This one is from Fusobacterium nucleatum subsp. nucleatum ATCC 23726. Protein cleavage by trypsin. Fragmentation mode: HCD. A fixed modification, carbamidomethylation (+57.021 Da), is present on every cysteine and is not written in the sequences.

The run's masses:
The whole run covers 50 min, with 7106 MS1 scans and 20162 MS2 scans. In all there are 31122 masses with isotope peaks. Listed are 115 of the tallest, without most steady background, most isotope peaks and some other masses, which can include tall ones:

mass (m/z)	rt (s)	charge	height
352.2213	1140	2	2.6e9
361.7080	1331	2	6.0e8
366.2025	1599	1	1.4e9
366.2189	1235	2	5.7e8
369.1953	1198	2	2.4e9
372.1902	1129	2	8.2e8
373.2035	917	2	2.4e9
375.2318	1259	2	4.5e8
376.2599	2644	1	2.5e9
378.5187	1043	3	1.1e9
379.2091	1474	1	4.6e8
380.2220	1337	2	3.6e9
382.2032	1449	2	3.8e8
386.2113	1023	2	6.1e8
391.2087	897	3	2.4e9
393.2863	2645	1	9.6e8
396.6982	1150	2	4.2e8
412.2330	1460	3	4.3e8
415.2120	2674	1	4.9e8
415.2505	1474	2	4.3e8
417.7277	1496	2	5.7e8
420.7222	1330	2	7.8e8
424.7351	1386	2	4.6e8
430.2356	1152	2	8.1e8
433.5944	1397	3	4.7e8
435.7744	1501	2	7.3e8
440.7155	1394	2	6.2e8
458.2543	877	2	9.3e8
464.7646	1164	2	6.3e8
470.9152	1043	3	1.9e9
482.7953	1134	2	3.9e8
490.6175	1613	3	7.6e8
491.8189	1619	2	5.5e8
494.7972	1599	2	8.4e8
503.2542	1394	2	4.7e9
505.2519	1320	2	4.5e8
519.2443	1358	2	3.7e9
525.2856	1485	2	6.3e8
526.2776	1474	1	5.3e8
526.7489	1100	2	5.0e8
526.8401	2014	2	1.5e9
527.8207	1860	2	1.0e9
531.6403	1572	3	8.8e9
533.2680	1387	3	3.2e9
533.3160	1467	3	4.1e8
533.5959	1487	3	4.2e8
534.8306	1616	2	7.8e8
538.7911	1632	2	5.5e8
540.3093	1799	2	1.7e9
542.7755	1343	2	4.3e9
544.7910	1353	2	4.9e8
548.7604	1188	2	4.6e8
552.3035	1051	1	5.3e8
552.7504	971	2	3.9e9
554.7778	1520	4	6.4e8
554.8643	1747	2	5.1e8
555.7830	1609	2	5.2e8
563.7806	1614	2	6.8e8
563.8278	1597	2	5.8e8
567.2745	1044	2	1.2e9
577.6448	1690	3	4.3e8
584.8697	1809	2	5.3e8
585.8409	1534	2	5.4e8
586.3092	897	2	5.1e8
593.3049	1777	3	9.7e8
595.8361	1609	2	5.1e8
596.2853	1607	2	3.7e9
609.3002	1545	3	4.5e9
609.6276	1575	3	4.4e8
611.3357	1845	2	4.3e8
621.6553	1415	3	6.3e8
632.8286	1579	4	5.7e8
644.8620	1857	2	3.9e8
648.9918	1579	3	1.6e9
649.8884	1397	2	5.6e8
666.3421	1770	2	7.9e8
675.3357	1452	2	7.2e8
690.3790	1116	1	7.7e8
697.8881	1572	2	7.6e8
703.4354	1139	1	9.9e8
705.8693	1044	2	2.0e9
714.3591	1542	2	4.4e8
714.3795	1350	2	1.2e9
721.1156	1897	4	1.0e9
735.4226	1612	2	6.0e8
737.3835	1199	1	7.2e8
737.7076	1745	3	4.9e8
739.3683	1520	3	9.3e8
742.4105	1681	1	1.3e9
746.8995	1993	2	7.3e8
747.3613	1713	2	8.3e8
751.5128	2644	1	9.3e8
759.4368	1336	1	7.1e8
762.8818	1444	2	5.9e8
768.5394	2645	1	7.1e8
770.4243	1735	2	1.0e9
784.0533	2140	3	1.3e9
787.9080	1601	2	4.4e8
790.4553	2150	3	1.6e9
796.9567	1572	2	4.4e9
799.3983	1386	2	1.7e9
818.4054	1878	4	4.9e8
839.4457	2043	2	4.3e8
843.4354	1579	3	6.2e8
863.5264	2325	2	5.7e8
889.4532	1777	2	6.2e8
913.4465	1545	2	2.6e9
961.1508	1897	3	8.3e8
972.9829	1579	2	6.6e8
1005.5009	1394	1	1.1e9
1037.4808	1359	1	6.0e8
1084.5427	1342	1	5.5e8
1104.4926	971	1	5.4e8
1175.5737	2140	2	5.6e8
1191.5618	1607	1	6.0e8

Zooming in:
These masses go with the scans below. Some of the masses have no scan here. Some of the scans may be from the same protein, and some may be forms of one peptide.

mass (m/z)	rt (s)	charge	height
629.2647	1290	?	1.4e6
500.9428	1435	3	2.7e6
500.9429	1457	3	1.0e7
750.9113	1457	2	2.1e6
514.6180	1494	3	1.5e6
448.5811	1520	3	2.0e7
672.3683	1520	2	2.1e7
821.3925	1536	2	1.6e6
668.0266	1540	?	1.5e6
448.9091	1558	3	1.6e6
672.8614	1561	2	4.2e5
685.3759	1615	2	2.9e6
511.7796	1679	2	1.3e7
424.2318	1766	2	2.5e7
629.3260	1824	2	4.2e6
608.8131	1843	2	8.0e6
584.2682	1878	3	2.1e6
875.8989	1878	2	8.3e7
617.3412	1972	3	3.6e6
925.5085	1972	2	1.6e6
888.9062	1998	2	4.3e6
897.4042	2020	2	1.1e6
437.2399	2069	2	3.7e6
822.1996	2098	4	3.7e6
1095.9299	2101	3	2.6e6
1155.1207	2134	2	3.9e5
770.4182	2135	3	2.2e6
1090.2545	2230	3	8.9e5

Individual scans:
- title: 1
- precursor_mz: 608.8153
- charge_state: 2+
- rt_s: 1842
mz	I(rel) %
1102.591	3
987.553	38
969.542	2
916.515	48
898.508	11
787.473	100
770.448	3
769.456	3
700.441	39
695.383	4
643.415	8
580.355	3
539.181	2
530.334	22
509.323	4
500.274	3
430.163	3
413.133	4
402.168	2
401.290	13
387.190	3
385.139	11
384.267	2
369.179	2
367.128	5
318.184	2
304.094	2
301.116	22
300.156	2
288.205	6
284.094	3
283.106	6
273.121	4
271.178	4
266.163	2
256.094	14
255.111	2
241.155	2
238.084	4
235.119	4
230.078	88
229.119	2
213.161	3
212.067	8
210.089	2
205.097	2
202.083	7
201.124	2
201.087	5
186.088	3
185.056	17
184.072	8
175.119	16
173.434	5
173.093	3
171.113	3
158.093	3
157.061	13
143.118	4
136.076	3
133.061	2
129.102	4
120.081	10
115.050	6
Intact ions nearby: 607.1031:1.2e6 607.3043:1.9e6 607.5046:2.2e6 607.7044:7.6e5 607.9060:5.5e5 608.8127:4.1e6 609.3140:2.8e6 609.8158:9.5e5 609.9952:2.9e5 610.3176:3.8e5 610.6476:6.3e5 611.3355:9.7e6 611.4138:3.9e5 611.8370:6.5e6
Assignment: NN(deam)AESGIELLR
Probability correct: 90%
Lower-ranked matches: N(deam)NAESGIELLR (prob. 10%)
Too few site-determining ions to place the modification firmly.
Annotation under the best match: y1 175.119, y2 288.205, y3 401.290, y4 530.334, y5 643.415, y6 700.441, y7 787.473, y8 916.515, y9 987.553, y10 1102.591, b2 230.078, b3 301.116, b4 430.163, y1-NH3 158.093, y2-NH3 271.178, y3-NH3 384.267, y7-H2O 769.456, y7-NH3 770.448, y8-H2O 898.508, y9-H2O 969.542, b2-H2O 212.067, b3-H2O 283.106, b4-NH3 413.133, a2 202.083, a3 273.121, a4 402.168, internal GI-CO 143.118, internal GI 171.113, internal AE-CO 173.093, internal AE 201.087, internal GIE 300.156, internal ESGI 387.190

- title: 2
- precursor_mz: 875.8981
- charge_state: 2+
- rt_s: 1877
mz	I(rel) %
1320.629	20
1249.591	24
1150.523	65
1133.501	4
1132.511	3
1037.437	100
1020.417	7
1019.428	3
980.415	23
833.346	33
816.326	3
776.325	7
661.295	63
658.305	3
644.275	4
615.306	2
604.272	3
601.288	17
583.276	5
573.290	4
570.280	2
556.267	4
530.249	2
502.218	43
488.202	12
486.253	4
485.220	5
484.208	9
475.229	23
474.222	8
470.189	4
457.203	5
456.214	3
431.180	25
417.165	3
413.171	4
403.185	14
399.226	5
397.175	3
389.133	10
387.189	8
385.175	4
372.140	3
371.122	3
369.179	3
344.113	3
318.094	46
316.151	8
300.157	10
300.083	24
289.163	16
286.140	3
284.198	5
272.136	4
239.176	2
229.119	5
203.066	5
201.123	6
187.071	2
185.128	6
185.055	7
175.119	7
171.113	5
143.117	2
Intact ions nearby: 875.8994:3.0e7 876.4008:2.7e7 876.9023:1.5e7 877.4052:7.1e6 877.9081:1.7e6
Assignment: DSDIAVLGFGDGEGENR
Probability correct: 99%
Annotation: y1 175.119, y2 289.163, y4 475.229, y5 604.272, y6 661.295, y7 776.325, y8 833.346, y9 980.415, y10 1037.437, y11 1150.523, y12 1249.591, y13 1320.629, b2 203.066, b3 318.094, b4 431.180, b5 502.218, b6 601.288, y2-NH3 272.136, y6-NH3 644.275, y8-NH3 816.326, y10-H2O 1019.428, y10-NH3 1020.417, y11-H2O 1132.511, y11-NH3 1133.501, b2-H2O 185.055, b3-H2O 300.083, b4-H2O 413.171, b5-H2O 484.208, b6-H2O 583.276, a4 403.185, a5 474.222, a6 573.290, internal AV-CO 143.117, internal AV 171.113, internal IA 185.128, internal GE 187.071, internal DI-CO 201.123, internal DI 229.119, internal IAV 284.198, internal DIA 300.157, internal SDI 316.151, internal SDIA 387.189, internal DIAV 399.226

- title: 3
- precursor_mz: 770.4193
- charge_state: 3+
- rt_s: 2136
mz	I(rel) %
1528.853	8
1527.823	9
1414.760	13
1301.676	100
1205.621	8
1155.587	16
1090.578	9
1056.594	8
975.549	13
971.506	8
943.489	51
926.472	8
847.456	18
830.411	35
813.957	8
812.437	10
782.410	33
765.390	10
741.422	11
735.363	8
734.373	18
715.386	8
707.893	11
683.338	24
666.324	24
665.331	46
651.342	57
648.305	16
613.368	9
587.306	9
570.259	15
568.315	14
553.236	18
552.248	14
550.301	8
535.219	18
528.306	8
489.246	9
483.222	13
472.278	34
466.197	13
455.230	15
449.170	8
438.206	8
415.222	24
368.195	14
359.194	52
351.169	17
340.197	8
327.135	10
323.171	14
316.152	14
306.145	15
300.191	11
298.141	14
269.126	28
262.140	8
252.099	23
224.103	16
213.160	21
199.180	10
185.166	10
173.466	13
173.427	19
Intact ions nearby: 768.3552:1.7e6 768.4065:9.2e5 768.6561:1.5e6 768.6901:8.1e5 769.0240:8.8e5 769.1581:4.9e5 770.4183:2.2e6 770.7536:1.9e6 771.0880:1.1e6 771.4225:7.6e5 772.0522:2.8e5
Assignment: (+26)-QNVDSLVIIPNDKLFDLPDK
Probability correct: 90%
Annotation: y2 262.140, y3 359.194, y4 472.278, y5 587.306, y6 734.373, y7 847.456, y8 975.549, y9 1090.578, y11 1301.676, y11++ 651.342, y12 1414.760, y12++ 707.893, y14++ 813.957, b2 269.126, b3 368.195, b4 483.222, b5 570.259, b6 683.338, b7 782.410, y7-H2O++ 415.222, b2-NH3 252.099, b3-NH3 351.169, b4-NH3 466.197, b5-H2O 552.248, b6-H2O 665.331, b7-NH3 765.390, a3 340.197, a4 455.230, internal LV-CO 185.166, internal LV 213.160, internal DSL-H2O 298.141, internal SLV 300.191, internal DSL 316.152, internal PNDKL 568.315

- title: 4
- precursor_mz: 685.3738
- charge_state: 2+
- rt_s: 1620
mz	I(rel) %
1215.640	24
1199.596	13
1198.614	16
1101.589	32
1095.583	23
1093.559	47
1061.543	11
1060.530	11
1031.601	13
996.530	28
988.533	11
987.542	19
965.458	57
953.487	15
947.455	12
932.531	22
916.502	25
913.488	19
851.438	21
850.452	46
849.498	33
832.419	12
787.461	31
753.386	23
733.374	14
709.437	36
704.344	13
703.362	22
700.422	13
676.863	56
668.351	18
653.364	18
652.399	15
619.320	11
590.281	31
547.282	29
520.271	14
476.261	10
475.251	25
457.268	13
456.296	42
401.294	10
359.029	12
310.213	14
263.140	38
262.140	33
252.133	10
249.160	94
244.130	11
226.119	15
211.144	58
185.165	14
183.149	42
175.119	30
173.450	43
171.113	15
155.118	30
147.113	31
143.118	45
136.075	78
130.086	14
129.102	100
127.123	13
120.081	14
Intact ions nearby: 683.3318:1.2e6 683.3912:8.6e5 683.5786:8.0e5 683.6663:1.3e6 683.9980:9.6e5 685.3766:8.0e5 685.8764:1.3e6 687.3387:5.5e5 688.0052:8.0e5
Relative to scan 1, this peptide measures about 153.12 Da heavier. The peaks in common include scan 1's y1, y3, y7, y8 and y9.
Assignment: (+26)-KNNAESGIELLR
Probability correct: 65%
Annotation: y1 175.119, y3 401.294, y6 700.422, y7 787.461, y8 916.502, y9 987.542, y10 1101.589, y11 1215.640, b1 155.118, y11-NH3 1198.614, b2-NH3 252.133, a1 127.123, p-NH3++ 676.863

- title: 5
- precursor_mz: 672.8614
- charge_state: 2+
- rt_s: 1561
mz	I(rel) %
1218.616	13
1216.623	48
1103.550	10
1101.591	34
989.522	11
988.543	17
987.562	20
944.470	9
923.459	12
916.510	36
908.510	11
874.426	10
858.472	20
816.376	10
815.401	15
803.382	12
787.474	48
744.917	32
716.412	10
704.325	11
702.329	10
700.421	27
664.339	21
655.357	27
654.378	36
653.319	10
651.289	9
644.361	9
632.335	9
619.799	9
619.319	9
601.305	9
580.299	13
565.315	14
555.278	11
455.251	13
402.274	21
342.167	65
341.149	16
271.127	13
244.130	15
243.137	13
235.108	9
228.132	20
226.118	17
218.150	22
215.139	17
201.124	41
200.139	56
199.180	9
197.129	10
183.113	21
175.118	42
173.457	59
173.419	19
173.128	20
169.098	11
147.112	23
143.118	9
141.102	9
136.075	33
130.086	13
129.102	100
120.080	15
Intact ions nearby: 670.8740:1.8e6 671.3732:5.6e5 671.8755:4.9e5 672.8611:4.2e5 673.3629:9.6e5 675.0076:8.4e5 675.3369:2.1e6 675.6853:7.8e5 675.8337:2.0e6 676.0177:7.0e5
Against scan 1, this peptide measures about 128.09 Da heavier. Shared peaks include that scan's y1, y7, y8 and y9.
Assignment: KN(deam)NAESGIELLR
Probability correct: 98%
Annotation: y1 175.118, y7 787.474, y8 916.510, y9 987.562, y10 1101.591, y11 1216.623, b2 244.130, b8 815.401, b2-H2O 226.118, b3-NH3 341.149, p-NH3++ 664.339

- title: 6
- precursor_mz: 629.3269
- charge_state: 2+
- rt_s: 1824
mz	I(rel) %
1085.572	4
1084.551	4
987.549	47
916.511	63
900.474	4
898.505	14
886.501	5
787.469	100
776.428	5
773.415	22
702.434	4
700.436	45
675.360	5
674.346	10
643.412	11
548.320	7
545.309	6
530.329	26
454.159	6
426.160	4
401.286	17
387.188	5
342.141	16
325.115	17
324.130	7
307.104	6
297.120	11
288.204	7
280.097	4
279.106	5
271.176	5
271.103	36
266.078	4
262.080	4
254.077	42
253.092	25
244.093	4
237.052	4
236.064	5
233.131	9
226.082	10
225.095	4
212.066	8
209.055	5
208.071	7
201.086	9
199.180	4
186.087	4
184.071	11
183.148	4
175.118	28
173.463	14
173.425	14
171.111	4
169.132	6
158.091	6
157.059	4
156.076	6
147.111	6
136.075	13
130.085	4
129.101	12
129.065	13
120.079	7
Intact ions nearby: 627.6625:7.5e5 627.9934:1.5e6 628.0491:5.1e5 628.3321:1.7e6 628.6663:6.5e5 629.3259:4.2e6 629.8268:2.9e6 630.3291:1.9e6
Compared with scan 1, this peptide measures about 41.02 Da heavier. Shared peaks include that scan's y2, y3, y4, y5, y6, y7, y8 and y9. Moved by the same mass: that scan's b2 to 271.103, b3 to 342.141.
Assignment: (ac)-NNAESGIELLR
Probability correct: 55%
Annotation: y1 175.118, y2 288.204, y3 401.286, y4 530.329, y5 643.412, y6 700.436, y7 787.469, y8 916.511, y9 987.549, b1 157.059, b2 271.103, b3 342.141, y1-NH3 158.091, y2-NH3 271.176, y8-H2O 898.505, y10-NH3 1084.551, b2-H2O 253.092, b2-NH3 254.077, b3-H2O 324.130, b3-NH3 325.115, b4-NH3 454.159, a1 129.065, internal GI 171.111, internal NA 186.087, internal AE 201.086, internal ESGI 387.188

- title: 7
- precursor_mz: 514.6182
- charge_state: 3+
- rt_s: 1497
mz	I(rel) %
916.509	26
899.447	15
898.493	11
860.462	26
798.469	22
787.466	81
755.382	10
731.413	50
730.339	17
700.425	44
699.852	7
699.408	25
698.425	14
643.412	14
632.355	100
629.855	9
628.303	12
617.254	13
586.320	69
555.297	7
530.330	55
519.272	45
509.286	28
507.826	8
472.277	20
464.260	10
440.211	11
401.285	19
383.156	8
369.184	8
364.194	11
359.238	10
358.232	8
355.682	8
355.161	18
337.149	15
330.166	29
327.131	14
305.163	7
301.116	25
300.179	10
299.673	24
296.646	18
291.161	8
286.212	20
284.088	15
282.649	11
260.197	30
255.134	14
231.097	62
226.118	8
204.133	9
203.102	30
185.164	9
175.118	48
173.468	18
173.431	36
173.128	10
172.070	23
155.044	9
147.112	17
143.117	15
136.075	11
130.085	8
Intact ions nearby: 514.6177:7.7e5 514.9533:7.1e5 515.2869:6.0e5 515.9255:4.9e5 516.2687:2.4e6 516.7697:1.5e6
Relative to scan 5, the neutral mass is about 197.12 Da heavier. The peaks in common include scan 5's y1, y7 and y8.
Assignment: (ac)-RKNNAESGIELLR
Probability correct: 60%
Annotation: y1 175.118, y3 401.285, y4 530.330, y5 643.412, y6 700.425, y7 787.466, y8 916.509, b4 555.297, b6 755.382, b8 899.447, y8-H2O 898.493, b5-NH3++ 305.163, b6-H2O++ 369.184

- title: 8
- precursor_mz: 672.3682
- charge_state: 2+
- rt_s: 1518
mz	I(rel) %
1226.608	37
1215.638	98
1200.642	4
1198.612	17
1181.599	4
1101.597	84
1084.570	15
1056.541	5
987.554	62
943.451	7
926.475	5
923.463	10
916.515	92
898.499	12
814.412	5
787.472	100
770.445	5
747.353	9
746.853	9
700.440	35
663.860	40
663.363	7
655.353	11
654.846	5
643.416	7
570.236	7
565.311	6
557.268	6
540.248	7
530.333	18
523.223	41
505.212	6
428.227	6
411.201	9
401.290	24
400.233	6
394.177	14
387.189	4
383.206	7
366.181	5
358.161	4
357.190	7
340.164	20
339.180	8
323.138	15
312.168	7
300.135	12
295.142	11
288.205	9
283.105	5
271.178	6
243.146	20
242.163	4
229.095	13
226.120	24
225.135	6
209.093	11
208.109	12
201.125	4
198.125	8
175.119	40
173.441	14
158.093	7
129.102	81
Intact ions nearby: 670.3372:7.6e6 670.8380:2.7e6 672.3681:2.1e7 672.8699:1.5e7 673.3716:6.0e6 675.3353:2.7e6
Compared with scan 5, the neutral mass is about 0.99 Da lighter. The peaks in common include that scan's y1, y7, y8, y9 and y10. Moved by the same mass: that scan's b2 to 243.146, b8 to 814.412, y11 to 1215.638.
Assignment: KNNAESGIELLR
Probability correct: 99%
Annotation: y1 175.119, y2 288.205, y3 401.290, y4 530.333, y5 643.416, y6 700.440, y7 787.472, y8 916.515, y9 987.554, y10 1101.597, y11 1215.638, b2 243.146, b3 357.190, b4 428.227, b5 557.268, b8 814.412, b9 943.451, b10 1056.541, y1-NH3 158.093, y2-NH3 271.178, y7-NH3 770.445, y8-H2O 898.499, y10-NH3 1084.570, y11-NH3 1198.612, b2-H2O 225.135, b2-NH3 226.120, b3-H2O 339.180, b3-NH3 340.164, b4-NH3 411.201, b5-NH3 540.248, a4 400.233, p-H2O++ 663.363, p-NH3++ 663.860, internal NN 229.095, internal NNA 300.135, internal ESGI 387.189

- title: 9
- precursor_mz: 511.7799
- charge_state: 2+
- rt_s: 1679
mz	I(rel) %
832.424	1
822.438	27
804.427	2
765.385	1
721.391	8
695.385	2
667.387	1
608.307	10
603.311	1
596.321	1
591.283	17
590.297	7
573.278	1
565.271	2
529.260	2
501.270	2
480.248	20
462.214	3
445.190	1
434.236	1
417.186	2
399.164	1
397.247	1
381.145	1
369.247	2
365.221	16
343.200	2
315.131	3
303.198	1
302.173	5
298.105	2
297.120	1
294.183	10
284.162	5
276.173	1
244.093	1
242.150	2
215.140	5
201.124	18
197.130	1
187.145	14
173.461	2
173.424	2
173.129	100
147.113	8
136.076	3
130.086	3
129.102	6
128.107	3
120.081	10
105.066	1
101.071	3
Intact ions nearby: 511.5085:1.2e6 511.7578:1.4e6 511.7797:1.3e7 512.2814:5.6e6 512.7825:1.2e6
Assignment: SITLQN(deam)AFK
Probability correct: 99%
Annotation: y1 147.113, y2 294.183, y3 365.221, y4 480.248, y5 608.307, y6 721.391, y7 822.438, b2 201.124, b3 302.173, y1-H2O 129.102, y1-NH3 130.086, y2-H2O 276.173, y5-NH3 591.283, y7-H2O 804.427, b3-H2O 284.162, b4-H2O 397.247, a2 173.129, internal IT-CO 187.145, internal IT-H2O 197.130, internal IT 215.140, internal LQ 242.150, internal QN(deam) 244.093, internal QN(deam)A 315.131, internal TLQ 343.200, immonium Q 101.071, immonium F 120.081

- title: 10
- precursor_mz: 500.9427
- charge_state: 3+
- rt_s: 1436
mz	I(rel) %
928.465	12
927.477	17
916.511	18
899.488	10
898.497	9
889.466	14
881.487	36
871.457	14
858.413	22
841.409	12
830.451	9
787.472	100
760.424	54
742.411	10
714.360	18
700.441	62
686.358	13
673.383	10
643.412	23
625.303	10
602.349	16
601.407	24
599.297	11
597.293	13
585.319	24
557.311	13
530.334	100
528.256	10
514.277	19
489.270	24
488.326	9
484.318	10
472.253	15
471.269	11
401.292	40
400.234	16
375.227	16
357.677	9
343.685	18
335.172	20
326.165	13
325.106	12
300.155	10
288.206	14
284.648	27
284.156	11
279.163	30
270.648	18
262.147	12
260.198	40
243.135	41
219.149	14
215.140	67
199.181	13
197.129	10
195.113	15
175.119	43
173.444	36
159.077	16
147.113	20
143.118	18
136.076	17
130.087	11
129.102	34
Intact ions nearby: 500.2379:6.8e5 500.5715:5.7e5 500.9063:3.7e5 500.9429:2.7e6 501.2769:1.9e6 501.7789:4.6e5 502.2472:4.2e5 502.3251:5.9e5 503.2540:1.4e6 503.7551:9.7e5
Relative to scan 5, this peptide measures about 156.10 Da heavier. Shared peaks include scan 5's y1, y7 and y8. Moved by the same mass: scan 5's b2 to 400.234 (b3 here).
Assignment: RKN(deam)NAESGIELLR
Probability correct: 80%
Lower-ranked matches: RKNN(deam)AESGIELLR (prob. 5%)
Too few site-determining ions to place the modification firmly.
Annotation under the best match: y1 175.119, y2 288.206, y3 401.292, y4 530.334, y5 643.412, y6 700.441, y7 787.472, y8 916.511, b3 400.234, b4 514.277, b5 585.319, b6 714.360, b6++ 357.677, b8 858.413, y8-H2O 898.497, y8-NH3 899.488, b5-H2O++ 284.156, b5-NH3++ 284.648, a6 686.358

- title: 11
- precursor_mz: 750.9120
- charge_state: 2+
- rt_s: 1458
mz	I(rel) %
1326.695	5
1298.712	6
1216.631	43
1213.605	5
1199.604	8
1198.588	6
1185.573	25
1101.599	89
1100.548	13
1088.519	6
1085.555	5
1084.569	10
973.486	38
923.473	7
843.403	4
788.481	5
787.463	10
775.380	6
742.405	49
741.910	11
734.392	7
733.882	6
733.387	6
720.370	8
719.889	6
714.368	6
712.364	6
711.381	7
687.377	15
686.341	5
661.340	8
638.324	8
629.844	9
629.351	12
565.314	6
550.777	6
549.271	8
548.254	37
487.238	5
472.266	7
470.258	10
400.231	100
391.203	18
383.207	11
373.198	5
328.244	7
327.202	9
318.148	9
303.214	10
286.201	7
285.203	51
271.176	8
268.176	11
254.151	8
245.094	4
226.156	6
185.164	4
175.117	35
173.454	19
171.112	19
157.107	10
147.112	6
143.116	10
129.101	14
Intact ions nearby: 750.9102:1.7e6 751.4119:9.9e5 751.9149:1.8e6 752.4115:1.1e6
Compared with scan 5, this peptide measures about 156.10 Da heavier. Shared peaks include scan 5's y1, y7, y10 and y11. Moved by the same mass: that scan's b2 to 400.231 (b3 here).
Assignment: RKN(deam)NAESGIELLR
Probability correct: 98%
Annotation: y1 175.117, y7 787.463, y10 1101.599, y11 1216.631, b2 285.203, b3 400.231, b10 1100.548, b10++ 550.777, b11 1213.605, b12 1326.695, y1-H2O 157.107, y2-NH3 271.176, y10-NH3 1084.569, y11-H2O 1198.588, y11-NH3 1199.604, b2-NH3 268.176, b3-NH3 383.207, a12 1298.712, p-H2O++ 741.910, p-NH3++ 742.405, internal GI-CO 143.116, internal GI 171.112

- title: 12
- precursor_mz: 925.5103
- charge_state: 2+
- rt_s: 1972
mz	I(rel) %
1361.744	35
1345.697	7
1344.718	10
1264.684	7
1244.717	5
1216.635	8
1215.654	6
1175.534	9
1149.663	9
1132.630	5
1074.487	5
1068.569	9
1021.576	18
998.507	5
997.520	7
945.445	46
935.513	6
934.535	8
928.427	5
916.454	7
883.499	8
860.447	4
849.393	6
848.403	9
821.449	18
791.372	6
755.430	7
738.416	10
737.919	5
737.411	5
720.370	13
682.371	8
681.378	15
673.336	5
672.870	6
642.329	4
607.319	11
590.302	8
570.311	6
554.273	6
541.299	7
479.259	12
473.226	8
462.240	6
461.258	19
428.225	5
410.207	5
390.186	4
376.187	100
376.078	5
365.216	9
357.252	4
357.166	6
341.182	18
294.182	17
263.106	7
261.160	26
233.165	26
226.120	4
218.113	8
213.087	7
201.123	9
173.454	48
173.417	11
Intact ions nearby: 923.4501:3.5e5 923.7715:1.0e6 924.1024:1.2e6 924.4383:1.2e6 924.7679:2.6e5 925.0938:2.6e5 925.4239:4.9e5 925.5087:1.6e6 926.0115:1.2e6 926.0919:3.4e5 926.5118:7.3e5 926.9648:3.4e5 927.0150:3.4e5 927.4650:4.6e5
Assignment: LFDLPDKSITLQNAFK
Probability correct: 99%
Annotation: y2 294.182, y3 365.216, y4 479.259, y5 607.319, y7 821.449, y8 934.535, y9 1021.576, y10 1149.663, y11 1264.684, y12 1361.744, y12++ 681.378, y13++ 737.919, b2 261.160, b3 376.187, y4-NH3 462.240, y5-NH3 590.302, y10-NH3 1132.630, y12-NH3 1344.718, y12-NH3++ 672.870, y15-NH3++ 860.447, a2 233.165, internal SI 201.123, internal PD 213.087, internal PDK 341.182, internal PDKSI 541.299, y13++ M+1 738.416

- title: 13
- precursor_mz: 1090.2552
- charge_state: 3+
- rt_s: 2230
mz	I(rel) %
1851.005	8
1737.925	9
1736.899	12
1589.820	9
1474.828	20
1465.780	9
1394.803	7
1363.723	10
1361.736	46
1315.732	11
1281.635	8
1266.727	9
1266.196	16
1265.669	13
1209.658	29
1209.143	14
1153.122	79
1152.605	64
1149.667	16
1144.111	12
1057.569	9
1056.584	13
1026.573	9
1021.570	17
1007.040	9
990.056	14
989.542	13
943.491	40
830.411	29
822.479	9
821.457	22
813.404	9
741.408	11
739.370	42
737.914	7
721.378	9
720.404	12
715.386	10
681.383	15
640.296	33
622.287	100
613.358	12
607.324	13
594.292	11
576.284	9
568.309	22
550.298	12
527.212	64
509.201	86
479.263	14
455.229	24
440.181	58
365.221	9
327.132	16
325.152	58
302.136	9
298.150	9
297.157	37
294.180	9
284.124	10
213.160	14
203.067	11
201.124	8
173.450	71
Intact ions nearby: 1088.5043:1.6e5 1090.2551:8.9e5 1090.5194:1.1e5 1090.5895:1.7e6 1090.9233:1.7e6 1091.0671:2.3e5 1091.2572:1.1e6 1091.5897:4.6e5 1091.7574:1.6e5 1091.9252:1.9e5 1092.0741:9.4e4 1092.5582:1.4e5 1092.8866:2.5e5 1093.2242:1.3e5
Compared with scan 12, the neutral mass is about 1418.74 Da heavier. Shared peaks include scan 12's y4, y5, y7, y9, y10, y12, y12++ and y13++.
Assignment: (pyro)-QNVDSLVIIPNDKLFDLPDKSITLQNAFK
Probability correct: 99%
Annotation: y2 294.180, y3 365.221, y4 479.263, y5 607.324, y6 720.404, y7 821.457, y9 1021.570, y10 1149.667, y12 1361.736, y12++ 681.383, y13 1474.828, y13++ 737.914, y15 1736.899, y17++ 989.542, y20++ 1152.605, y21++ 1209.143, b3 325.152, b4 440.181, b5 527.212, b6 640.296, b7 739.370, y20-NH3++ 1144.111, b5-H2O 509.201, b6-H2O 622.287, b23-H2O++ 1266.196, a3 297.157, internal SL 201.124, internal DS 203.067, internal LV 213.160, internal VDS-H2O 284.124, internal VDS 302.136, internal PND 327.132, internal PNDK 455.229, internal PNDKL 568.309

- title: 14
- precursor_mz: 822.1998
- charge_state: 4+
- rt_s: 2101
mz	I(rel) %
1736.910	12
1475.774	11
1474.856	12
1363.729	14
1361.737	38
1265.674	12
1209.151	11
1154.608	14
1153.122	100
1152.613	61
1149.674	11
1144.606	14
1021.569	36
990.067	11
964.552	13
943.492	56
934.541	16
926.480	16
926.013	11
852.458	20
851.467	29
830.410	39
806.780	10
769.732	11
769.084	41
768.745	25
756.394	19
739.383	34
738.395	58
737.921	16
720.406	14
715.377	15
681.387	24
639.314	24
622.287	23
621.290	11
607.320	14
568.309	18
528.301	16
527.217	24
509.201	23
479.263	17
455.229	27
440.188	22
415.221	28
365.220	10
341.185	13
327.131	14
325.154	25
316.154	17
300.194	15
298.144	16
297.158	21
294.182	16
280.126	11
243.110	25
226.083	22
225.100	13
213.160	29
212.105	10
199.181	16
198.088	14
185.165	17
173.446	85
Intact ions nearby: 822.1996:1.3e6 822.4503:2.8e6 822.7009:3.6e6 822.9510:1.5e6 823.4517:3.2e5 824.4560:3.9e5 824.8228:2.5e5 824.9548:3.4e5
Compared with scan 13, the neutral mass is about 17.03 Da heavier. Recurring here: that scan's y10, y12, y12++, y13, y13++, y15, y20++ and y21++. Moved by the same mass: that scan's b7 to 756.394.
Assignment: QNVDSLVIIPNDKLFDLPDKSITLQNAFK
Probability correct: 99%
Annotation: y2 294.182, y3 365.220, y4 479.263, y5 607.320, y6 720.406, y8 934.541, y9 1021.569, y10 1149.674, y12 1361.737, y12++ 681.387, y13 1474.856, y13++ 737.921, y15 1736.910, y20++ 1152.613, y20+++ 768.745, y21++ 1209.151, b2 243.110, b7 756.394, b2-H2O 225.100, b2-NH3 226.083, b3-NH3 325.154, b5-NH3 527.217, b6-H2O 639.314, b8-H2O 851.467, b8-NH3 852.458, b9-H2O 964.552, internal SLV 300.194, internal DSL 316.154, internal PND 327.131, internal PDK 341.185, internal VDSL 415.221, internal PNDK 455.229, internal PNDKL 568.309, internal PNDKLF 715.377, y20+++ M+1 769.084, y20++ M+1 1153.122

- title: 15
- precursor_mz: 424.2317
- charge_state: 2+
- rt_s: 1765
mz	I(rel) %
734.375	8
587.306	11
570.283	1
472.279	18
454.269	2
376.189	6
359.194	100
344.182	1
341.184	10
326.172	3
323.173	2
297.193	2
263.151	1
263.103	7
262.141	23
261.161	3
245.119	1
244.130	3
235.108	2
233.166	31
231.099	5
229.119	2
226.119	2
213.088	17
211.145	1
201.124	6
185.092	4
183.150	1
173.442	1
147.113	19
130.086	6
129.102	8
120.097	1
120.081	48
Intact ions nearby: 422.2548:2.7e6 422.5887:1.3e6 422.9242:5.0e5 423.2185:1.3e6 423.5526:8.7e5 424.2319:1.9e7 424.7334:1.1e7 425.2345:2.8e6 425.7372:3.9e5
Compared with scan 12, this peptide measures about 1002.56 Da lighter. The peaks in common include scan 12's b2 and b3. Moved by the same mass: that scan's y12 to 359.194 (y3 here).
Assignment: LFDLPDK
Probability correct: 99%
Annotation: y1 147.113, y2 262.141, y3 359.194, y4 472.279, y5 587.306, y6 734.375, b2 261.161, b3 376.189, y1-H2O 129.102, y1-NH3 130.086, y2-H2O 244.130, y3-H2O 341.184, y4-H2O 454.269, y5-NH3 570.283, a2 233.166, internal LP-CO 183.150, internal PD-CO 185.092, internal DL-CO 201.124, internal LP 211.145, internal PD 213.088, internal DL 229.119, internal FD-CO 235.108, internal FD 263.103, internal DLP 326.172, immonium F 120.081

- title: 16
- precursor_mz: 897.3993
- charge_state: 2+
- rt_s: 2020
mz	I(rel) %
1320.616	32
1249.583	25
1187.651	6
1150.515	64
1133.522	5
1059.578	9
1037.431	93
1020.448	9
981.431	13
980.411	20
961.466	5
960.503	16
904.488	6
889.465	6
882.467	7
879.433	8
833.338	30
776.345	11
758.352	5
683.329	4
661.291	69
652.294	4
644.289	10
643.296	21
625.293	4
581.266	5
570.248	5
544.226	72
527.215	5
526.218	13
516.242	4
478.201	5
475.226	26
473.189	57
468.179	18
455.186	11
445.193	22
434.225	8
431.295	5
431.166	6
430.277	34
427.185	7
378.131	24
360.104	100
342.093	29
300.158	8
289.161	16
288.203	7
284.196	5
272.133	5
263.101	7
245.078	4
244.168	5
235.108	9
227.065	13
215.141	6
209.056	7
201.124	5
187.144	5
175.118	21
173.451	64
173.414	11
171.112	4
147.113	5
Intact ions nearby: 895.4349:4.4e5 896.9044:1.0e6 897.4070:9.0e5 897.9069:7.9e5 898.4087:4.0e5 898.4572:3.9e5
Assignment: (carb)-DSDIAVLGFGDGEGENR
Probability correct: 50%
Annotation: y1 175.118, y2 289.161, y4 475.226, y6 661.291, y8 833.338, y9 980.411, y10 1037.431, y11 1150.515, y12 1249.583, y12++ 625.293, y13 1320.616, b6 644.289, b9 961.466, b11 1133.522, y2-NH3 272.133, y13-NH3++ 652.294, b5-H2O 527.215, internal IAV 284.196, internal DIA 300.158

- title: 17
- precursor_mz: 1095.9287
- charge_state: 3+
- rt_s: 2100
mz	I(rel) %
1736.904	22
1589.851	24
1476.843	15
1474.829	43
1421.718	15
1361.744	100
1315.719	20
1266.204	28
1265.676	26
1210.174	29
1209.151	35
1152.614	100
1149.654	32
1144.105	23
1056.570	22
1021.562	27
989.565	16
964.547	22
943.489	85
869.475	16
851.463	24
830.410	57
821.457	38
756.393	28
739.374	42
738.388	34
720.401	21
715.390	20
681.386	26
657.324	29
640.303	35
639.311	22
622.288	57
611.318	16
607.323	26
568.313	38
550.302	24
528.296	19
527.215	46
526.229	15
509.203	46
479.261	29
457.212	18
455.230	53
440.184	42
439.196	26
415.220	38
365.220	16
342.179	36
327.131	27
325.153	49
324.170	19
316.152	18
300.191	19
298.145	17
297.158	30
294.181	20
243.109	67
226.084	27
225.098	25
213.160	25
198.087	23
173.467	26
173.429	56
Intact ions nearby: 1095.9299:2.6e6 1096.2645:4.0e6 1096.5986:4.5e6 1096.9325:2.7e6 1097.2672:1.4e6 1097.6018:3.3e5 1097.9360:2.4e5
Same neutral mass as scan 14, at another charge and at about the same time. Recurring here: scan 14's y9, y10, y12, y12++, y13, y15, y20++ and y21++.
Assignment: QNVDSLVIIPNDKLFDLPDKSITLQNAFK
Probability correct: 99%
Annotation: y2 294.181, y3 365.220, y4 479.261, y5 607.323, y6 720.401, y7 821.457, y9 1021.562, y10 1149.654, y12 1361.744, y12++ 681.386, y13 1474.829, y14 1589.851, y15 1736.904, y17++ 989.565, y20++ 1152.614, y21++ 1209.151, y22++ 1265.676, b2 243.109, b3 342.179, b4 457.212, b6 657.324, b7 756.393, b8 869.475, y20-NH3++ 1144.105, b2-H2O 225.098, b2-NH3 226.084, b3-H2O 324.170, b3-NH3 325.153, b4-H2O 439.196, b4-NH3 440.184, b5-H2O 526.229, b5-NH3 527.215, b6-H2O 639.311, b6-NH3 640.303, b7-H2O 738.388, b7-NH3 739.374, b8-H2O 851.463, b9-H2O 964.547, internal LV 213.160, internal SLV 300.191, internal DSL 316.152, internal PND 327.131, internal VDSL 415.220, internal PNDKL 568.313

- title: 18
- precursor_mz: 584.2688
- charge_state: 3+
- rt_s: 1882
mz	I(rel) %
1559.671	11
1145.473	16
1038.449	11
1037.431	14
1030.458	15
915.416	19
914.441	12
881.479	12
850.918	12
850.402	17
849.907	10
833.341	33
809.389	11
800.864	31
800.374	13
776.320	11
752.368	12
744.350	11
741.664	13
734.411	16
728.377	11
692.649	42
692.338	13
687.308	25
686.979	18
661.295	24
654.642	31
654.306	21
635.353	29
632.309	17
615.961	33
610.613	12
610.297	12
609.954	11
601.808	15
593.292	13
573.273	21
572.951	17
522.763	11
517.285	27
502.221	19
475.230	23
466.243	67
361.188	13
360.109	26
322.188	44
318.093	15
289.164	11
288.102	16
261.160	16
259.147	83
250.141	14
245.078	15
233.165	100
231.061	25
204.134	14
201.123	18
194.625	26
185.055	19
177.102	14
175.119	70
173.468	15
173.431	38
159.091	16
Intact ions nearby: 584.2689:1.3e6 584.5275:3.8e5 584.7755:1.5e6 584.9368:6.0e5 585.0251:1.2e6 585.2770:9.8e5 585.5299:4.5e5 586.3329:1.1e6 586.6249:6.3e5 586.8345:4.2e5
Same neutral mass as scan 2, at another charge and at about the same time. Recurring here: that scan's b5, y1, y2, y4, y6, y7, y8 and y10.
Assignment: DSDIAVLGFGDGEGENR
Probability correct: 99%
Annotation: y1 175.119, y2 289.164, y4 475.230, y6 661.295, y7 776.320, y8 833.341, y10 1037.431, b3 318.093, b5 502.221, y16-H2O++ 809.389, b2-H2O 185.055, b16-NH3 1559.671

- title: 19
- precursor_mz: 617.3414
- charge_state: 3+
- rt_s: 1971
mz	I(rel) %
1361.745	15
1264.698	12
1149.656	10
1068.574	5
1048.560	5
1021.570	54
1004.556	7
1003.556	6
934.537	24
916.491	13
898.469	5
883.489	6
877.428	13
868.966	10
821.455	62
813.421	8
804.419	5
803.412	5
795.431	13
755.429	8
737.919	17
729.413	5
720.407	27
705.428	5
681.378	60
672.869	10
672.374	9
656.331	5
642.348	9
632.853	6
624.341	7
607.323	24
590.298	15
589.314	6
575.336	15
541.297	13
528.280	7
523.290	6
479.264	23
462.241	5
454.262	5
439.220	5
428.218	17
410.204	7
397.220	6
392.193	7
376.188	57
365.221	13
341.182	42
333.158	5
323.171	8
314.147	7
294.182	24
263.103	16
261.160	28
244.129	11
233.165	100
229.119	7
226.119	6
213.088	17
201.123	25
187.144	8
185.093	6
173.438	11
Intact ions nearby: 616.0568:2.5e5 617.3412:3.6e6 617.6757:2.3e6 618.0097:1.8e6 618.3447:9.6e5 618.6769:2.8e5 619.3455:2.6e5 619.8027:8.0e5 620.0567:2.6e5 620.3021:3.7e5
The same neutral mass as scan 12, at another charge and at about the same time. The peaks in common include that scan's y7, y8, y9, y10, y11, y12, y12++ and y13++.
Assignment: LFDLPDKSITLQNAFK
Probability correct: 99%
Annotation: y2 294.182, y3 365.221, y4 479.264, y5 607.323, y6 720.407, y7 821.455, y8 934.537, y9 1021.570, y10 1149.656, y10++ 575.336, y11 1264.698, y11++ 632.853, y12 1361.745, y12++ 681.378, y13++ 737.919, y14++ 795.431, y15++ 868.966, b2 261.160, b3 376.188, b8 916.491, y4-NH3 462.241, y5-NH3 590.298, y7-NH3 804.419, y9-H2O 1003.556, y9-NH3 1004.556, y11-NH3++ 624.341, y12-H2O++ 672.374, y12-NH3++ 672.869, y13-NH3++ 729.413, b8-H2O 898.469, a2 233.165, internal PD-CO 185.093, internal SI 201.123, internal PD 213.088, internal DL 229.119, internal DK 244.129, internal FD 263.103, internal QNA 314.147, internal NAF 333.158, internal PDK 341.182, internal PDKS 428.218, internal PDKSI 541.297, internal PDKSIT 642.348

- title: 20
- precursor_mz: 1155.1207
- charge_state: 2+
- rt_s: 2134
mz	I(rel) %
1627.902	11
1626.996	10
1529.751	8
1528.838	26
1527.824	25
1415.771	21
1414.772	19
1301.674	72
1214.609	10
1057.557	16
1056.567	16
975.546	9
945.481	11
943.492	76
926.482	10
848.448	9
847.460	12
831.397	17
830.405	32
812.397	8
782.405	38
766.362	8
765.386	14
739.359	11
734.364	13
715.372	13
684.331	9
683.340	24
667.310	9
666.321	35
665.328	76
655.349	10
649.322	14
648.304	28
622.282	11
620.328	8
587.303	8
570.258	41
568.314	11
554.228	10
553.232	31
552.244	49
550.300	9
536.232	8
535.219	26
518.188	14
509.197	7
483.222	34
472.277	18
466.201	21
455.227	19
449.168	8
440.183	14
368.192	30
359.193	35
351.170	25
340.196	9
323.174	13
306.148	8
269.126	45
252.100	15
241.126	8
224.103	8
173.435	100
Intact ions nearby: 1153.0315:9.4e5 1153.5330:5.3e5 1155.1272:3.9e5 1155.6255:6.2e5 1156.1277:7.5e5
Same neutral mass as scan 3, at another charge and at about the same time. Recurring here: scan 3's y3, y4, y5, y6, y7, y8, y11 and y12.
Assignment: (+26)-QNVDSLVIIPNDKLFDLPDK
Probability correct: 90%
Annotation: y3 359.193, y4 472.277, y5 587.303, y6 734.364, y7 847.460, y8 975.546, y11 1301.674, y12 1414.772, y13 1527.824, b2 269.126, b3 368.192, b4 483.222, b5 570.258, b6 683.340, b7 782.405, b2-NH3 252.100, b3-NH3 351.170, b4-NH3 466.201, b5-H2O 552.244, b5-NH3 553.232, b6-H2O 665.328, b6-NH3 666.321, b7-NH3 765.386, a2 241.126, a3 340.196, a4 455.227, internal PNDKL 568.314, y12 M+1 1415.771, y13 M+1 1528.838

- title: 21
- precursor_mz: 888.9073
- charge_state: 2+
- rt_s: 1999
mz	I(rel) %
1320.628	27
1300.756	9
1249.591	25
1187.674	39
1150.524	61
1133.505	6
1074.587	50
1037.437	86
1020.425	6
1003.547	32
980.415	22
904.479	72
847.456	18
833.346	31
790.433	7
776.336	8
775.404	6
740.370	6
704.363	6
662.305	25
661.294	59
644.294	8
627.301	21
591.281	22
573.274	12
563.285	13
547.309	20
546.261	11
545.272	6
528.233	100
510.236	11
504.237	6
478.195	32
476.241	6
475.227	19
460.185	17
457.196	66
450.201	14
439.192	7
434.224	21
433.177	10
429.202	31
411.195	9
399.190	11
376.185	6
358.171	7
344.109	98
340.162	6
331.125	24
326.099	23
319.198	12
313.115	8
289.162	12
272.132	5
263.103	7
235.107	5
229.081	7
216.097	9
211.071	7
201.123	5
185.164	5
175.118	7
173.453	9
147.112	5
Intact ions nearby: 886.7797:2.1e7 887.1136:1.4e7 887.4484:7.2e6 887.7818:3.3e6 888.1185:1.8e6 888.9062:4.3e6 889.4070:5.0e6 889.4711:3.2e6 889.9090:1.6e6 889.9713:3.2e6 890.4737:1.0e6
Against scan 18, this peptide measures about 26.02 Da heavier. Recurring here: scan 18's y1, y2, y4, y6, y7, y8 and y10. Moved by the same mass: that scan's b3 to 344.109, b5 to 528.233.
Assignment: (+26)-DSDIAVLGFGDGEGENR
Probability correct: 90%
Annotation: y1 175.118, y2 289.162, y4 475.227, y6 661.294, y7 776.336, y8 833.346, y9 980.415, y10 1037.437, y11 1150.524, y12 1249.591, y13 1320.628, b2 229.081, b3 344.109, b4 457.196, b5 528.233, b6 627.301, y2-NH3 272.132, y10-NH3 1020.425, y11-NH3 1133.505, b2-H2O 211.071, b3-H2O 326.099, b4-H2O 439.192, a4 429.202

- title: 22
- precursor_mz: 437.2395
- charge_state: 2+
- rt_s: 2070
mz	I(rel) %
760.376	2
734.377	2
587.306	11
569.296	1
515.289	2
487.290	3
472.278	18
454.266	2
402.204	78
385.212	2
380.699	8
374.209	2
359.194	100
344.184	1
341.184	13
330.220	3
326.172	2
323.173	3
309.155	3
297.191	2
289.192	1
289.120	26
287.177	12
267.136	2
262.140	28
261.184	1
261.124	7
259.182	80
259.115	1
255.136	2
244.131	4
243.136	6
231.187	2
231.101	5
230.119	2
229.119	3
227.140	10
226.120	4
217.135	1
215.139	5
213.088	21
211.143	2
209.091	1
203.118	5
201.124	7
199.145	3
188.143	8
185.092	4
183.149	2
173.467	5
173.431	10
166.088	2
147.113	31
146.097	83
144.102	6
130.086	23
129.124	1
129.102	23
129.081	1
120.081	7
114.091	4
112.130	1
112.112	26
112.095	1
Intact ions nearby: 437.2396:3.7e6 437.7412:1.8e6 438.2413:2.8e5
Against scan 15, this peptide measures about 26.02 Da heavier. Recurring here: that scan's y1, y2, y3, y4, y5 and y6. Shifted by that mass: scan 15's b2 to 287.177, b3 to 402.204.
Assignment: (+26)-LFDLPDK
Probability correct: 90%
Annotation: y1 147.113, y2 262.140, y3 359.194, y4 472.278, y5 587.306, y6 734.377, b2 287.177, b3 402.204, b4 515.289, y1-H2O 129.102, y1-NH3 130.086, y2-H2O 244.131, y3-H2O 341.184, y4-H2O 454.266, y5-H2O 569.296, a1 112.112, a2 259.182, a3 374.209, a4 487.290, internal LP-CO 183.149, internal PD-CO 185.092, internal DL-CO 201.124, internal LP 211.143, internal PD 213.088, internal DL 229.119, internal DLP 326.172, immonium F 120.081

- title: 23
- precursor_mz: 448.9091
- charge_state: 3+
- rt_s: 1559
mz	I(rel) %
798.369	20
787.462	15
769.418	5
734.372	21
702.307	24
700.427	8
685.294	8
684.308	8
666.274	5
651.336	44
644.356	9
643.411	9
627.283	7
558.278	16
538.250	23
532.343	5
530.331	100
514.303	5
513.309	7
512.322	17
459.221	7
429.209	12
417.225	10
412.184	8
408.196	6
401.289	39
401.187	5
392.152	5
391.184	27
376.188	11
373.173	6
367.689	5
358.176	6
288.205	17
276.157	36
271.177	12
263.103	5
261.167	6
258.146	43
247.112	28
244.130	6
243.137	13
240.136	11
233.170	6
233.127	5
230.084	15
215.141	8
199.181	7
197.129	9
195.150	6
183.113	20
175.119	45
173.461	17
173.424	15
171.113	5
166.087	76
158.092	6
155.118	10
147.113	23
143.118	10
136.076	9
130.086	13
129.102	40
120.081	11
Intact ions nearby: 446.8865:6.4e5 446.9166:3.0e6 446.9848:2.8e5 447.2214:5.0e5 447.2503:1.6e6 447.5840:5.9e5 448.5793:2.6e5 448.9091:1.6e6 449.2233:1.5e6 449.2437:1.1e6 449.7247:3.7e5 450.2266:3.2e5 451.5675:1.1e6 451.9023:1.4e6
Same neutral mass as scan 5, at another charge and at about the same time. Shared peaks include that scan's b2, y1 and y7.
Assignment: KN(deam)NAESGIELLR
Probability correct: 95%
Lower-ranked matches: KNN(deam)AESGIELLR (prob. 5%)
Too few site-determining ions to place the modification firmly.
Annotation under the best match: y1 175.119, y2 288.205, y3 401.289, y4 530.331, y5 643.411, y6 700.427, y7 787.462, b2 244.130, b3 358.176, b4 429.209, b7 702.307, b8++ 408.196, y1-NH3 158.092, y2-NH3 271.177, y4-H2O 512.322, y4-NH3 513.309, b4-NH3 412.184, b6-H2O 627.283, b7-H2O 684.308, b8-NH3 798.369, internal SGI-H2O 240.136, internal SGI 258.146

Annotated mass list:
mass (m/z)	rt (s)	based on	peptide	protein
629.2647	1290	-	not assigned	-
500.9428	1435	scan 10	RKN(deam)NAESGIELLR (site uncertain)	ftsZ
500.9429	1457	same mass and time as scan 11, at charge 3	RKN(deam)NAESGIELLR	ftsZ
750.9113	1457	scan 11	RKN(deam)NAESGIELLR	ftsZ
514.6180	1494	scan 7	(ac)-RKNNAESGIELLR (uncertain)	ftsZ, if the peptide is right
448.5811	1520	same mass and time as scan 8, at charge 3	KNNAESGIELLR	ftsZ
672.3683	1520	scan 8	KNNAESGIELLR	ftsZ
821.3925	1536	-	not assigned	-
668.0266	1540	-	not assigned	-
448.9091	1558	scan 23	KN(deam)NAESGIELLR (site uncertain)	ftsZ
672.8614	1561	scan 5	KN(deam)NAESGIELLR	ftsZ
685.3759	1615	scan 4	(+26)-KNNAESGIELLR (uncertain)	ftsZ, if the peptide is right
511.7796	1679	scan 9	SITLQN(deam)AFK	ftsZ
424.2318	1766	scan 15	LFDLPDK	ftsZ
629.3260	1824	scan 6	(ac)-NNAESGIELLR (uncertain)	ftsZ, if the peptide is right
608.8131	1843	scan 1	NN(deam)AESGIELLR (site uncertain)	ftsZ
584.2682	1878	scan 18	DSDIAVLGFGDGEGENR	ftsZ
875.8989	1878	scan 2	DSDIAVLGFGDGEGENR	ftsZ
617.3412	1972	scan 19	LFDLPDKSITLQNAFK	ftsZ
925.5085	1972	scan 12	LFDLPDKSITLQNAFK	ftsZ
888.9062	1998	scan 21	(+26)-DSDIAVLGFGDGEGENR	ftsZ
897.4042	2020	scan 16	(carb)-DSDIAVLGFGDGEGENR (only a guess)	ftsZ, if the peptide is right
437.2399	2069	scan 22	(+26)-LFDLPDK	ftsZ
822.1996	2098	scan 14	QNVDSLVIIPNDKLFDLPDKSITLQNAFK	ftsZ
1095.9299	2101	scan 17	QNVDSLVIIPNDKLFDLPDKSITLQNAFK	ftsZ
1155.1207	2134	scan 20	(+26)-QNVDSLVIIPNDKLFDLPDK	ftsZ
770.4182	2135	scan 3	(+26)-QNVDSLVIIPNDKLFDLPDK	ftsZ
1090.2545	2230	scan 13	(pyro)-QNVDSLVIIPNDKLFDLPDKSITLQNAFK	ftsZ

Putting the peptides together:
- Scans 1, 2, 3, 5, 8, 9, 10, 11, 12, 13, 14, 15, 17, 18, 19, 20, 21, 22 and 23: 9 peptides of Cell division protein FtsZ (ftsZ, D5RBA6). These scans cover residues 140-181 and 217-233 of its 360 residues. Scans 4, 6, 7 and 16 may belong here too.